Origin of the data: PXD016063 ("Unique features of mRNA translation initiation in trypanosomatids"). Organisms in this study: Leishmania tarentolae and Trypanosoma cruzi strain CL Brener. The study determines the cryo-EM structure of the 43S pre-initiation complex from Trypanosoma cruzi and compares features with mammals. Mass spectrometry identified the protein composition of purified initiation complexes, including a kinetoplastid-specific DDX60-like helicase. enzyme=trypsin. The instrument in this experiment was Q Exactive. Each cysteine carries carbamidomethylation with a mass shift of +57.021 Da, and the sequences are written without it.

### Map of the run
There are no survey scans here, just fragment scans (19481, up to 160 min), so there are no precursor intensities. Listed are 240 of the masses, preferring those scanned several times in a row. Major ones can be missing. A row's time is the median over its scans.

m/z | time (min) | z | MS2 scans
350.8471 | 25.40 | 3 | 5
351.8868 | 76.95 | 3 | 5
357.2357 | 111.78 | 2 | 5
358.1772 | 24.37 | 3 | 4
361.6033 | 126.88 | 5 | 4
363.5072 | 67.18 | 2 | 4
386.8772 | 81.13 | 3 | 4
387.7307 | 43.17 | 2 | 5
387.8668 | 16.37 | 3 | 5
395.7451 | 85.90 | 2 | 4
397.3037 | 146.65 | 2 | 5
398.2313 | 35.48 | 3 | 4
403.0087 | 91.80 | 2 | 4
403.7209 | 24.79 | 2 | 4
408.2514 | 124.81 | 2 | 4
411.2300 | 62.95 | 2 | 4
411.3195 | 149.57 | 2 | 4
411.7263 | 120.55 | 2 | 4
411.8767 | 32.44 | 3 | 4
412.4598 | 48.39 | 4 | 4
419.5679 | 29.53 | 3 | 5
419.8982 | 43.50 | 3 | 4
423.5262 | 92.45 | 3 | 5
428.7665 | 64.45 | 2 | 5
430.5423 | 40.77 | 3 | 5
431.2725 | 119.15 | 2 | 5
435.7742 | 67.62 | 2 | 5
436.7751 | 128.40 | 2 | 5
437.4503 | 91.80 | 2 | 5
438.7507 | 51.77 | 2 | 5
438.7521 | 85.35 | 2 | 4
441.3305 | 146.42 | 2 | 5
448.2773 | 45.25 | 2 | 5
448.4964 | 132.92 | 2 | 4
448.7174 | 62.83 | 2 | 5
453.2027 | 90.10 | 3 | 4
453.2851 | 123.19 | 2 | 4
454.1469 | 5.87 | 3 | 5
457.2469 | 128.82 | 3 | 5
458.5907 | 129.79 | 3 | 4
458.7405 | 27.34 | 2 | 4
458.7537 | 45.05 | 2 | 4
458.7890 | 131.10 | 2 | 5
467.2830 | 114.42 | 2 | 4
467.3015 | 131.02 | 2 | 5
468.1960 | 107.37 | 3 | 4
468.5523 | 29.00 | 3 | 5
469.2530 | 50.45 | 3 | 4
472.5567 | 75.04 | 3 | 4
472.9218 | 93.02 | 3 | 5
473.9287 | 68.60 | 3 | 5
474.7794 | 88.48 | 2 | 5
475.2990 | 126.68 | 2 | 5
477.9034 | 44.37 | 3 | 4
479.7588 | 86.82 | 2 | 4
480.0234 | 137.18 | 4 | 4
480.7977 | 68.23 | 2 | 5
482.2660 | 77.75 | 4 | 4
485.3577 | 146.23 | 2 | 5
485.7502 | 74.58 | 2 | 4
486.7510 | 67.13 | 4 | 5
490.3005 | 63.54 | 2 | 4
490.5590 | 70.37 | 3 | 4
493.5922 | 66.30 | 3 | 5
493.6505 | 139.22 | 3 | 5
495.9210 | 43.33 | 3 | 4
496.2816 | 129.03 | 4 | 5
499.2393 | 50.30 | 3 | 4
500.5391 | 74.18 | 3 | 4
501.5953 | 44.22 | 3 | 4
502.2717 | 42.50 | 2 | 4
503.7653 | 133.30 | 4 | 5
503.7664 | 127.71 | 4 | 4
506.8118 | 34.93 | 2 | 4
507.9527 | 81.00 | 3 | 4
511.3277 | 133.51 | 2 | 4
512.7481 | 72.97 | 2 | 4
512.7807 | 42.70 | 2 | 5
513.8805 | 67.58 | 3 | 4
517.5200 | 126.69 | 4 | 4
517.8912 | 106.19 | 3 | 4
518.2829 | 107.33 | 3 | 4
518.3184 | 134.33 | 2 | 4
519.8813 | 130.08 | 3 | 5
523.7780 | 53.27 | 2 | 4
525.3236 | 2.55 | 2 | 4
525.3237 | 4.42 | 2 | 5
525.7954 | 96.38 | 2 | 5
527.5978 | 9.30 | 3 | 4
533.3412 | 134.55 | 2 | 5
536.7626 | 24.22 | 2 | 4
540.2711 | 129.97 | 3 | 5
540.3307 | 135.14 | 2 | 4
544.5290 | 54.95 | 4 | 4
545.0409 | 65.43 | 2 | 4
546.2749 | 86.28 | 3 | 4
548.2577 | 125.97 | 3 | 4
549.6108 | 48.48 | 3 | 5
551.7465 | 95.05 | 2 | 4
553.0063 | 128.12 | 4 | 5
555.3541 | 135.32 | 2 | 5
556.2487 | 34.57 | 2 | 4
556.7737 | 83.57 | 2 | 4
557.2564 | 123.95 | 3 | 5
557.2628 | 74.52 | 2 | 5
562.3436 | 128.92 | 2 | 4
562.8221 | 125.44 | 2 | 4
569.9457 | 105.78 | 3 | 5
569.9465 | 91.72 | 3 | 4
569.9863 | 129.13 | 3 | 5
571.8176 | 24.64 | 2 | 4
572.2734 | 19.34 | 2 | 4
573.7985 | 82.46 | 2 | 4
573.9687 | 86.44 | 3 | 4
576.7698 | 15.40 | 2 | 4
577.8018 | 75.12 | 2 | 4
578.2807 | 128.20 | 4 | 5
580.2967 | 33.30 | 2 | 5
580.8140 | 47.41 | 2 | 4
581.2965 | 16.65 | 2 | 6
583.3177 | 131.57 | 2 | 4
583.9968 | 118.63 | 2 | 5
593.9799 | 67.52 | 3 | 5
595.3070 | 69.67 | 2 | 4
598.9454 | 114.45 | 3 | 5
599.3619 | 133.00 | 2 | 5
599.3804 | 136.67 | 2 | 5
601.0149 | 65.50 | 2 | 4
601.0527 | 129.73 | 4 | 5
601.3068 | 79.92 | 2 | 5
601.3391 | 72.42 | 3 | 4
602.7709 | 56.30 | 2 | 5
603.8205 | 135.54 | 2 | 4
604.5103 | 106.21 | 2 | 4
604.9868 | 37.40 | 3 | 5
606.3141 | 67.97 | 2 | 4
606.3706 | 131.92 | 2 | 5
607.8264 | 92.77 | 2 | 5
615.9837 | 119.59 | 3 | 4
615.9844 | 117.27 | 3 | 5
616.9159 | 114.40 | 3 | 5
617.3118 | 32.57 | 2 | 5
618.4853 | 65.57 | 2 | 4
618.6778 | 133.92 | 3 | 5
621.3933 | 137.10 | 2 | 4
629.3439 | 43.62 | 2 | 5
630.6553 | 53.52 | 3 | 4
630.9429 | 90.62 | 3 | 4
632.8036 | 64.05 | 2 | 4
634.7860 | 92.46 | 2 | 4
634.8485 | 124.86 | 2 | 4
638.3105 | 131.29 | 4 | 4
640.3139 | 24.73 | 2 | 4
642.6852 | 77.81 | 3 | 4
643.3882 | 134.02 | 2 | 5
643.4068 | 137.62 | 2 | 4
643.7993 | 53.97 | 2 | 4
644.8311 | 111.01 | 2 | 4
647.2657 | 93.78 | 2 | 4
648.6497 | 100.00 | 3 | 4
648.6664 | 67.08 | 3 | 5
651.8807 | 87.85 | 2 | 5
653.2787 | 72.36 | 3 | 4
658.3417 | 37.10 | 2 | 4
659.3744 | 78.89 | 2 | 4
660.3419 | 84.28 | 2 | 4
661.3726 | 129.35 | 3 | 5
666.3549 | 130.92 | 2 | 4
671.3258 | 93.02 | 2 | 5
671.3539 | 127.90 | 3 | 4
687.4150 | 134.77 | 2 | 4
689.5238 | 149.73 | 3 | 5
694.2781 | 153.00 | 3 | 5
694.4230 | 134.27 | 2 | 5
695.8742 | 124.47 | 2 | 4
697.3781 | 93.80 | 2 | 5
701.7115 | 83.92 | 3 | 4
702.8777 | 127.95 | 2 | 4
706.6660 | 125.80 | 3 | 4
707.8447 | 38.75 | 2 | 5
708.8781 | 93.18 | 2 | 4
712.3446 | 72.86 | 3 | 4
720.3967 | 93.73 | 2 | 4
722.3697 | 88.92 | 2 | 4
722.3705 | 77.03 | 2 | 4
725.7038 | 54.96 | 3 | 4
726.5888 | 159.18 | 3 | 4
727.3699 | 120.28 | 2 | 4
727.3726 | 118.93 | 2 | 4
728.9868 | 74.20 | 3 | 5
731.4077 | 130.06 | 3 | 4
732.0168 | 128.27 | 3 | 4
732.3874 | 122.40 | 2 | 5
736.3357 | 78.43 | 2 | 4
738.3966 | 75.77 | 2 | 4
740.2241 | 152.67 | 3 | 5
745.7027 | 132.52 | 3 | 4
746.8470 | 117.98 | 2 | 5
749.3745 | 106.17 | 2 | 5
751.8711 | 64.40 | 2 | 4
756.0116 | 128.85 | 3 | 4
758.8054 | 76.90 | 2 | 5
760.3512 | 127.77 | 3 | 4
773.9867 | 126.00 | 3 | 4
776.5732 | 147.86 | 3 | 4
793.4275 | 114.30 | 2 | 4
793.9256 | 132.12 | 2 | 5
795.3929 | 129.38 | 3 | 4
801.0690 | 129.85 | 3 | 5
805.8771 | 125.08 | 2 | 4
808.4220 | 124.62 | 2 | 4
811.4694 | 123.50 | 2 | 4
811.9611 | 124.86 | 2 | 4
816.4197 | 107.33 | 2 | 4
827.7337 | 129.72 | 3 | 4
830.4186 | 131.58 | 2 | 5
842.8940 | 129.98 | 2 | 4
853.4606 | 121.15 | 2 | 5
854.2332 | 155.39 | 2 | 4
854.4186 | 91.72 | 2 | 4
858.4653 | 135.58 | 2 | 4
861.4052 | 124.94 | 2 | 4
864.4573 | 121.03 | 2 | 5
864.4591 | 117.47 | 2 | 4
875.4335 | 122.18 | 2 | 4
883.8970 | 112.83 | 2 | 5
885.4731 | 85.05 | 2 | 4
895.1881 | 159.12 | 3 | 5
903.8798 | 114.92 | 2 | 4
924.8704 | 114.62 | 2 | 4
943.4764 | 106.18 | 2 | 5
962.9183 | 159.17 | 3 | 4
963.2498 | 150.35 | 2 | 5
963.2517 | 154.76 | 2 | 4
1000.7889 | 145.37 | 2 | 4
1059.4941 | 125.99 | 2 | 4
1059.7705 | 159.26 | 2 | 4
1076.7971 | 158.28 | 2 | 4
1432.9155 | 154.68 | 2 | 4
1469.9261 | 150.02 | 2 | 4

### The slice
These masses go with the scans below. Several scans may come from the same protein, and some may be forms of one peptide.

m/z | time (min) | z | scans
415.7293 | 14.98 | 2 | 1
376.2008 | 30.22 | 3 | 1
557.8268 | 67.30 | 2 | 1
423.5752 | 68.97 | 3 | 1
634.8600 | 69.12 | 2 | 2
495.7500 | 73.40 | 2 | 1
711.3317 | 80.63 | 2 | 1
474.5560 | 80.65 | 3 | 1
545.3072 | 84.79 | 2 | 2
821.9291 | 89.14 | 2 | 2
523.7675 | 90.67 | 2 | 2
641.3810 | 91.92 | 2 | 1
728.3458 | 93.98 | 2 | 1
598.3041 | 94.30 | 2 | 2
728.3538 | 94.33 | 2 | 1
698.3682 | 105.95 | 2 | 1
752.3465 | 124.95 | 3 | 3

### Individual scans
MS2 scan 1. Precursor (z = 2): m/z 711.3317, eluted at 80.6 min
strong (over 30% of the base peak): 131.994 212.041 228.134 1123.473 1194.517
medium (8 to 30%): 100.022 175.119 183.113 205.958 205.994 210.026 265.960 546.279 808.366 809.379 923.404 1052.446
Likeliest peptide: GAVAAEDFDSFHR
Confidence: almost certain, 99%
From: Major vault protein (Tc00.1047053510353.10, Q4CUM2, Trypanosoma cruzi)
Annotated peaks: {"y1": 175.119, "y4": 546.279, "y6": 808.366, "y7": 923.404, "y8": 1052.446, "y9": 1123.473, "y10": 1194.517, "b3": 228.134}

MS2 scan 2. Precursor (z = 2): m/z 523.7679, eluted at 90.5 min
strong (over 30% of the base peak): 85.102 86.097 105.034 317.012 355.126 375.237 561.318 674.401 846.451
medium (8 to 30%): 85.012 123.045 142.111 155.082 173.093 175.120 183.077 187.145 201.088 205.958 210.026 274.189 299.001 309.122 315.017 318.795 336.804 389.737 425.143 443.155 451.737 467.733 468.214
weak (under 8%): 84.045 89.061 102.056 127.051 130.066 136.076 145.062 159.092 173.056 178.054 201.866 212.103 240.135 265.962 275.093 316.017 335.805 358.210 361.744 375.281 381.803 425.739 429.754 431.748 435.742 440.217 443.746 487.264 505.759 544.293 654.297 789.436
Likeliest peptide: EAGDLWTVR
Confidence: almost certain, 99%
From: Major vault protein (Tc00.1047053510353.10, Q4CUM2, Trypanosoma cruzi)
Annotated peaks: {"y1": 175.120, "y2": 274.189, "y3": 375.237, "y4": 561.318, "y5": 674.401, "y6": 789.436, "y7": 846.451, "b2": 201.088, "y3-NH3": 358.210, "y4-NH3": 544.293, "b2-H2O": 183.077, "b4-H2O": 355.126, "b5-H2O": 468.214, "b6-H2O": 654.297, "a1": 102.056, "a2": 173.093, "int GD-CO": 145.062, "int GD": 173.056, "E-H2O immonium": 84.045, "L/I immonium": 86.097, "W immonium": 159.092}

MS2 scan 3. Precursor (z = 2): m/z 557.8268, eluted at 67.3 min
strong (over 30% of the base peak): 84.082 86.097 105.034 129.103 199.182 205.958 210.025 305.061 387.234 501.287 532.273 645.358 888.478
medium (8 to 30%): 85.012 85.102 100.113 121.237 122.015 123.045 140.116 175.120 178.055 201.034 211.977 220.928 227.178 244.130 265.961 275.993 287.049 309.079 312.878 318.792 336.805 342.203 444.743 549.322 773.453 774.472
Likeliest peptide: LLDKIEVER
Confidence: almost certain, 99%
From: Major vault protein (Tc00.1047053510353.10, Q4CUM2, Trypanosoma cruzi)
Annotated peaks: {"y1": 175.120, "y4": 532.273, "y5": 645.358, "y6": 773.453, "y6++": 387.234, "y7": 888.478, "y7++": 444.743, "y8++": 501.287, "b2": 227.178, "b3": 342.203, "a2": 199.182, "p-NH3++": 549.322, "int DK": 244.130, "K-NH3 immonium": 84.082, "L/I immonium": 86.097}

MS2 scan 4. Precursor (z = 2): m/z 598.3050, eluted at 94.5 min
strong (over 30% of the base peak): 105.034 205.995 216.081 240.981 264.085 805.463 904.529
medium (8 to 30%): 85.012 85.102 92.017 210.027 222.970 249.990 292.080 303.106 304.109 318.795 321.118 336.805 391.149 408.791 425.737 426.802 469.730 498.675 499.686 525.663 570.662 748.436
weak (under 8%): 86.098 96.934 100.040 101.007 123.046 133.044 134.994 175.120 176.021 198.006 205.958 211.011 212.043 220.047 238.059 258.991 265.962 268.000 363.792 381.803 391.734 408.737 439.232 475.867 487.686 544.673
Likeliest peptide: CMVGPLVYTR
Confidence: highly likely, 95%
From: Major vault protein (Tc00.1047053510353.10, Q4CUM2, Trypanosoma cruzi)
Annotated peaks: {"y1": 175.120, "y3": 439.232, "y6": 748.436, "y7": 805.463, "y8": 904.529, "b2": 292.080, "b3": 391.149, "a1": 133.044, "a2": 264.085, "L/I immonium": 86.098}

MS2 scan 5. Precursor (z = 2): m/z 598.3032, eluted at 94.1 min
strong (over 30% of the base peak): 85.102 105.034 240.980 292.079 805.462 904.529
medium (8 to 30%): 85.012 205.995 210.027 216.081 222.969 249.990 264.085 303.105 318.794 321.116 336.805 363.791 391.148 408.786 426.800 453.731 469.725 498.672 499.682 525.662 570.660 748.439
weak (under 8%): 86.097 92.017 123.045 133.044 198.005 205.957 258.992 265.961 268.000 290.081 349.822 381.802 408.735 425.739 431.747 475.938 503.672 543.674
The same precursor as scan 4 and at about the same time. The peaks in common include scan 4's b2, b3, y6, y7 and y8.
Likeliest peptide: CMVGPLVYTR
Confidence: highly likely, 90%
From: Major vault protein (Tc00.1047053510353.10, Q4CUM2, Trypanosoma cruzi)
Annotated peaks: {"y6": 748.439, "y7": 805.462, "y8": 904.529, "b2": 292.079, "b3": 391.148, "a1": 133.044, "a2": 264.085, "L/I immonium": 86.097}

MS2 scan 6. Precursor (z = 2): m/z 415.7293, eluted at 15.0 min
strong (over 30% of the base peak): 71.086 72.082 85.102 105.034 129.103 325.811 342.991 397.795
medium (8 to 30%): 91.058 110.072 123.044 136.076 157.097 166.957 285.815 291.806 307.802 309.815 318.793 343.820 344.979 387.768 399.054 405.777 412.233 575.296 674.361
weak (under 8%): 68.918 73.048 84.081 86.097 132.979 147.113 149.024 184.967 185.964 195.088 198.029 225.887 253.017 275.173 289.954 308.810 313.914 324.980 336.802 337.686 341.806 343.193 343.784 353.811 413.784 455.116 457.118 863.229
Likeliest peptide: GVVYHGAK
Confidence: almost certain, 99%
From: Transmembrane protein (Tc00.1047053509033.60, Q4D9F9, Trypanosoma cruzi)
Annotated peaks: {"y1": 147.113, "y3": 275.173, "y4": 412.233, "y5": 575.296, "y6": 674.361, "y6++": 337.686, "b2": 157.097, "a2": 129.103, "V immonium": 72.082, "K-NH3 immonium": 84.081, "H immonium": 110.072, "Y immonium": 136.076}

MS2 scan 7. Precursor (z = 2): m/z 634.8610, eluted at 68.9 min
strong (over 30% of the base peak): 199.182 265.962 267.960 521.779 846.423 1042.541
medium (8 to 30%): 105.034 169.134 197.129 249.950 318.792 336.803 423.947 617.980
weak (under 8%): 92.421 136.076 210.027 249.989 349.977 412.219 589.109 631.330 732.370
Likeliest peptide: LIPVNTGYHVR
Confidence: highly likely, 90%
From: Major vault protein (Tc00.1047053510353.10, Q4CUM2, Trypanosoma cruzi)
Annotated peaks: {"y5": 631.330, "y6": 732.370, "y7": 846.423, "y9": 1042.541, "y9++": 521.779, "a2": 199.182, "int PVNT": 412.219, "Y immonium": 136.076}

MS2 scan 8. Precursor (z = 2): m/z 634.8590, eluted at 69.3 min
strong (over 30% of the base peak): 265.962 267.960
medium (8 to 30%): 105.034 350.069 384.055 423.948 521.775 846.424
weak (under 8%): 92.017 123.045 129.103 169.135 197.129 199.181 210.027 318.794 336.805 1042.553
Same precursor as scan 7 and at about the same time. Shared peaks include scan 7's y7, y9 and y9++.
Likeliest peptide: LIPVNTGYHVR
Confidence: about even, 60%
From: Major vault protein (Tc00.1047053510353.10, Q4CUM2, Trypanosoma cruzi), if the peptide is right
Annotated peaks: {"y7": 846.424, "y9": 1042.553, "y9++": 521.775, "a2": 199.181}

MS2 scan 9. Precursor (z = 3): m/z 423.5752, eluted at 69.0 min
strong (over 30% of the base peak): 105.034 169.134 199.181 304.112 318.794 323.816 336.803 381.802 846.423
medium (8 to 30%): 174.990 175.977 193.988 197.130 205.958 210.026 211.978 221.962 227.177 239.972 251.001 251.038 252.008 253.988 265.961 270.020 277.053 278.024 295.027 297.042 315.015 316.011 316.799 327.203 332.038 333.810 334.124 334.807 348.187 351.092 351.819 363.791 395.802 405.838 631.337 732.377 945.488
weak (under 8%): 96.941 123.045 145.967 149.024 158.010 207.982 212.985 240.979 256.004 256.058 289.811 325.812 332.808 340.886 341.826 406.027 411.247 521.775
The same neutral mass as scan 7, in a different charge state and at about the same time. The peaks in common include that scan's y5, y6, y7 and y9++.
Likeliest peptide: LIPVNTGYHVR
Confidence: almost certain, 99%
From: Major vault protein (Tc00.1047053510353.10, Q4CUM2, Trypanosoma cruzi)
Annotated peaks: {"y3": 411.247, "y5": 631.337, "y6": 732.377, "y7": 846.423, "y8": 945.488, "y9++": 521.775, "y9+++": 348.187, "b2": 227.177, "a2": 199.181}

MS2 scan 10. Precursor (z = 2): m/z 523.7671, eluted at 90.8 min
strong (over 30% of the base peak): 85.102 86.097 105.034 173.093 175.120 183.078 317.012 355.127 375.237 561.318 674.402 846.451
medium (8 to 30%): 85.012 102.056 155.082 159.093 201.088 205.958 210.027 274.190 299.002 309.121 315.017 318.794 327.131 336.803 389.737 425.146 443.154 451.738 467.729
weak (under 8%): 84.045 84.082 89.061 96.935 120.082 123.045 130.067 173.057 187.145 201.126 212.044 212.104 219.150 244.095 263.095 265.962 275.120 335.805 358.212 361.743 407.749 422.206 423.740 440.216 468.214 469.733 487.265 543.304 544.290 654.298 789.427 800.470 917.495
Same precursor as scan 2 and at about the same time. Recurring here: that scan's b2, y1, y2, y3, y4, y5, y6 and y7.
Likeliest peptide: EAGDLWTVR
Confidence: almost certain, 99%
From: Major vault protein (Tc00.1047053510353.10, Q4CUM2, Trypanosoma cruzi)
Annotated peaks: {"y1": 175.120, "y2": 274.190, "y3": 375.237, "y4": 561.318, "y5": 674.402, "y6": 789.427, "y7": 846.451, "y8": 917.495, "b2": 201.088, "y3-NH3": 358.212, "y4-H2O": 543.304, "y4-NH3": 544.290, "b2-H2O": 183.078, "b4-H2O": 355.127, "b5-H2O": 468.214, "b6-H2O": 654.298, "a1": 102.056, "a2": 173.093, "int GD": 173.057, "int TV": 201.126, "int AGD": 244.095, "E-H2O immonium": 84.045, "L/I immonium": 86.097, "W immonium": 159.093}

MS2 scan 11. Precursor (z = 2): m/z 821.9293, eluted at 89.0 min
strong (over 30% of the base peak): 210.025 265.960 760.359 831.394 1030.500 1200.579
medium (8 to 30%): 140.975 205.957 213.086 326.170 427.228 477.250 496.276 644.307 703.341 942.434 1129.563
Likeliest peptide: ETIVAVAQAGPEMQAK
Confidence: highly likely, 90%
From: Major vault protein (Tc00.1047053510353.10, Q4CUM2, Trypanosoma cruzi)
Annotated peaks: {"y4": 477.250, "y6": 703.341, "y7": 760.359, "y8": 831.394, "y10": 1030.500, "y11": 1129.563, "y9-NH3": 942.434, "b2-H2O": 213.086, "b3-H2O": 326.170, "b5-H2O": 496.276}

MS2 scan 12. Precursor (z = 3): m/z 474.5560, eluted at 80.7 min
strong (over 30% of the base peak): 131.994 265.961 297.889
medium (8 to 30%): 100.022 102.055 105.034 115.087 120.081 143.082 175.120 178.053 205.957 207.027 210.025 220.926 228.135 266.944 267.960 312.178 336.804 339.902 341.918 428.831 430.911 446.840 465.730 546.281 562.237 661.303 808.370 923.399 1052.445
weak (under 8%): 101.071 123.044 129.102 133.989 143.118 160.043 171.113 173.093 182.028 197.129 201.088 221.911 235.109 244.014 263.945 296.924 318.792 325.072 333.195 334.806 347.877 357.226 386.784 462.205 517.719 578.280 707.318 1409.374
Same neutral mass as scan 1, in a different charge state and at about the same time. Shared peaks include that scan's b3, y1, y4, y6, y7 and y8.
Likeliest peptide: GAVAAEDFDSFHR
Confidence: highly likely, 90%
From: Major vault protein (Tc00.1047053510353.10, Q4CUM2, Trypanosoma cruzi)
Annotated peaks: {"y1": 175.120, "y2": 312.178, "y4": 546.281, "y5": 661.303, "y6": 808.370, "y7": 923.399, "y7++": 462.205, "y8": 1052.445, "y9++": 562.237, "b3": 228.135, "y8-H2O++": 517.719, "a2": 101.071, "E immonium": 102.055, "F immonium": 120.081}

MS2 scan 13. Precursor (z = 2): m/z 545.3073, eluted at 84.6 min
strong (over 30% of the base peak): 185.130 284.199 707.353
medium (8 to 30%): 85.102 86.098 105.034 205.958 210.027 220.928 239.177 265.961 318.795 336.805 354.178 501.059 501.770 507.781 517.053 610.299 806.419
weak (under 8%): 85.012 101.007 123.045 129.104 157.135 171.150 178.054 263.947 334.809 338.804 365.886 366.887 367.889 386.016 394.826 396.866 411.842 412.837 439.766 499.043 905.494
Likeliest peptide: LAVVPGSSFGR
Confidence: highly likely, 90%
From: Uncharacterized protein (Tc00.1047053511653.40, Q4D4G1, Trypanosoma cruzi)
Annotated peaks: {"y6": 610.299, "y7": 707.353, "y7++": 354.178, "y8": 806.419, "y9": 905.494, "b2": 185.130, "b3": 284.199, "a2": 157.135, "L/I immonium": 86.098}

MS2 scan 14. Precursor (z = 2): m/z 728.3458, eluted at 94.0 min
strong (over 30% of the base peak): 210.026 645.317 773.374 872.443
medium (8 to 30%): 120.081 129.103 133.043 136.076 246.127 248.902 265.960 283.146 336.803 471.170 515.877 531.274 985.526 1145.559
Likeliest peptide: FYCIVQNPCVR
Confidence: almost certain, 99%
From: Major vault protein (Tc00.1047053510353.10, Q4CUM2, Trypanosoma cruzi)
Annotated peaks: {"y4": 531.274, "y5": 645.317, "y6": 773.374, "y7": 872.443, "y8": 985.526, "y9": 1145.559, "b3": 471.170, "a2": 283.146, "F immonium": 120.081, "C(cam) immonium": 133.043, "Y immonium": 136.076}

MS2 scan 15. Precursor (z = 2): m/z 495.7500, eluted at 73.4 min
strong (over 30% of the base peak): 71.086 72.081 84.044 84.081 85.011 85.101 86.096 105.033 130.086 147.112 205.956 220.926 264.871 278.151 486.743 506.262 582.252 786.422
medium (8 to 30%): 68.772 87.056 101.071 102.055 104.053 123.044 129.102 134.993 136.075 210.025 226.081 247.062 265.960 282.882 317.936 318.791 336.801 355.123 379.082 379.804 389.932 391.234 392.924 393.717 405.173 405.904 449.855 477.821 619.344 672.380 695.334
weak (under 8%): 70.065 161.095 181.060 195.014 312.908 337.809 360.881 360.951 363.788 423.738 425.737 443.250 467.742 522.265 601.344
Likeliest peptide: QNELDIMK
Confidence: highly likely, 90%
From: Major vault protein (Tc00.1047053510353.10, Q4CUM2, Trypanosoma cruzi)
Annotated peaks: {"y1": 147.112, "y2": 278.151, "y3": 391.234, "y4": 506.262, "y5": 619.344, "y1-H2O": 129.102, "y1-NH3": 130.086, "b2-NH3": 226.081, "b3-NH3": 355.123, "b5-H2O": 582.252, "b6-H2O": 695.334, "a1": 101.071, "p-H2O++": 486.743, "E-H2O immonium": 84.044, "K-NH3 immonium": 84.081, "L/I immonium": 86.096, "N immonium": 87.056, "E immonium": 102.055, "M immonium": 104.053}

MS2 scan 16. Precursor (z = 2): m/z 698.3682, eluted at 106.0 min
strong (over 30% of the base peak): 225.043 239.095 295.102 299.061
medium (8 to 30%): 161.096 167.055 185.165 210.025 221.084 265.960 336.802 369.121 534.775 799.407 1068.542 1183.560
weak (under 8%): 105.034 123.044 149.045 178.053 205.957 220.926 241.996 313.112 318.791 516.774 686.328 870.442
Likeliest peptide: VLDPTALQYYGR
Confidence: highly likely, 90%
From: Uncharacterized protein (Tc00.1047053511653.40, Q4D4G1, Trypanosoma cruzi)
Annotated peaks: {"y5": 686.328, "y6": 799.407, "y7": 870.442, "y9": 1068.542, "y9++": 534.775, "y10": 1183.560, "a2": 185.165}

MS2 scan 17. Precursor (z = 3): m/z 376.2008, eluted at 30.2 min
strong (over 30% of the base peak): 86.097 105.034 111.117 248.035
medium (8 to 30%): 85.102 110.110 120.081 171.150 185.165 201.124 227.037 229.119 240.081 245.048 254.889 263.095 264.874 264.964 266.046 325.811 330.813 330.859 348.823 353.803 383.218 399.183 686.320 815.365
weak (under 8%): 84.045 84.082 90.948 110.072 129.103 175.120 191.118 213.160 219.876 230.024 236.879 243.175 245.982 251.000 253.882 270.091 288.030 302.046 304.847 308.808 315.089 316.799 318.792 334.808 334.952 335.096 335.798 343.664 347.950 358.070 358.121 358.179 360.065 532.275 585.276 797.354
Likeliest peptide: IVVETSDHAR
Confidence: almost certain, 99%
From: Major vault protein (Tc00.1047053510353.10, Q4CUM2, Trypanosoma cruzi)
Annotated peaks: {"y1": 175.120, "y3": 383.218, "y5": 585.276, "y6": 686.320, "y6++": 343.664, "y7": 815.365, "b2": 213.160, "y7-H2O": 797.354, "y7-H2O++": 399.183, "a2": 185.165, "E-H2O immonium": 84.045, "L/I immonium": 86.097, "H immonium": 110.072}

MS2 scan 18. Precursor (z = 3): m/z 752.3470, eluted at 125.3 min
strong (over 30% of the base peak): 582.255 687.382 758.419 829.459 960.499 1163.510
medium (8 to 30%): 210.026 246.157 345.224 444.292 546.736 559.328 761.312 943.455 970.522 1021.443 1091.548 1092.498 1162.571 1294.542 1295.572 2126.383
Likeliest peptide: none found
A peptide near this m/z would explain some peaks: ADRDESSPYAAMMAAQDVVAR, charge 3, m/z 752.01; its peaks: y2 246.157, y3 345.224, y4 444.292, y6 687.382, y7 758.419, y9 960.499, y11 1162.571, b12 1294.542

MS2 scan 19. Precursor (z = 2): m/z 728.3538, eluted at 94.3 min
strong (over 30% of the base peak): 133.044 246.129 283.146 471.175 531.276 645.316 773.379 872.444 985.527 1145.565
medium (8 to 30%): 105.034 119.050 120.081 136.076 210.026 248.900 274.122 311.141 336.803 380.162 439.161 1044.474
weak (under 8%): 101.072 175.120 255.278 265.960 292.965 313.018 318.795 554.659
The same precursor as scan 14 and at about the same time. The peaks in common include scan 14's b3, y4, y5, y6, y7, y8 and y9.
Likeliest peptide: FYCIVQNPCVR
Confidence: highly likely, 90%
From: Major vault protein (Tc00.1047053510353.10, Q4CUM2, Trypanosoma cruzi)
Annotated peaks: {"y1": 175.120, "y4": 531.276, "y5": 645.316, "y6": 773.379, "y7": 872.444, "y8": 985.527, "y9": 1145.565, "b2": 311.141, "b3": 471.175, "a2": 283.146, "int CI-CO": 246.129, "int CI": 274.122, "Q immonium": 101.072, "F immonium": 120.081, "C(cam) immonium": 133.044, "Y immonium": 136.076}

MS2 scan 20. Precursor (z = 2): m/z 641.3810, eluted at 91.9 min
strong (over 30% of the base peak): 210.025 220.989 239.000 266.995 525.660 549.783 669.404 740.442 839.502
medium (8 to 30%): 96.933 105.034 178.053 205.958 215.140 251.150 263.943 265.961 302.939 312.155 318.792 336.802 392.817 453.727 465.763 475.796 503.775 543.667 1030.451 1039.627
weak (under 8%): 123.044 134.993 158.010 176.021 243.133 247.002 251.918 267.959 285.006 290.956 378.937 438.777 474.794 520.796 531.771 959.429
Likeliest peptide: LESLVAPVQAVR
Confidence: highly likely, 90%
From: Uncharacterized protein (Tc00.1047053511653.40, Q4D4G1, Trypanosoma cruzi)
Annotated peaks: {"y6": 669.404, "y7": 740.442, "y8": 839.502, "y10": 1039.627, "b2": 243.133, "b3-H2O": 312.155, "a2": 215.140}

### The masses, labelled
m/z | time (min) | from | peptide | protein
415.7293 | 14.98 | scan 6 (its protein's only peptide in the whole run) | GVVYHGAK | Transmembrane protein (Q4D9F9) (rests on one peptide)
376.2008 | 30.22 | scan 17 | IVVETSDHAR | Tc00.1047053510353.10
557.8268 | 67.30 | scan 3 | LLDKIEVER | Tc00.1047053510353.10
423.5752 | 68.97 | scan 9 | LIPVNTGYHVR | Tc00.1047053510353.10
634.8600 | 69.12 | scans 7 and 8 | LIPVNTGYHVR | Tc00.1047053510353.10
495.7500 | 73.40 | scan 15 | QNELDIMK | Tc00.1047053510353.10
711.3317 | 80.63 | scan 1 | GAVAAEDFDSFHR | Tc00.1047053510353.10
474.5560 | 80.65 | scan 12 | GAVAAEDFDSFHR | Tc00.1047053510353.10
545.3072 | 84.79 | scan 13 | LAVVPGSSFGR | Uncharacterized protein (Q4D4G1)
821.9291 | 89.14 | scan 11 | ETIVAVAQAGPEMQAK | Tc00.1047053510353.10
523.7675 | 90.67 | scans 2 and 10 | EAGDLWTVR | Tc00.1047053510353.10
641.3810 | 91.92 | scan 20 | LESLVAPVQAVR | Uncharacterized protein (Q4D4G1)
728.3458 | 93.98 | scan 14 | FYCIVQNPCVR | Tc00.1047053510353.10
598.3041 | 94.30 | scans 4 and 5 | CMVGPLVYTR | Tc00.1047053510353.10
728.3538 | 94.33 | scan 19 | FYCIVQNPCVR | Tc00.1047053510353.10
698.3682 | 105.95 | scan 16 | VLDPTALQYYGR | Uncharacterized protein (Q4D4G1)
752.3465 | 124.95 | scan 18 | unlabelled | -

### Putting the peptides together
- Scans 1, 2, 3, 4, 5, 7, 9, 10, 11, 12, 14, 15, 17 and 19: 9 peptides of Major vault protein (Tc00.1047053510353.10, Q4CUM2, Trypanosoma cruzi). These scans cover residues 25-34, 54-64, 115-125, 192-200, 519-528, 570-582, 672-680, 755-762 and 784-799 of its 838 residues. Scan 8 may belong here too.
- Scans 13, 16 and 20: 3 peptides of Uncharacterized protein (Tc00.1047053511653.40, Q4D4G1, Trypanosoma cruzi). These scans cover residues 101-124 and 242-252 of its 261 residues.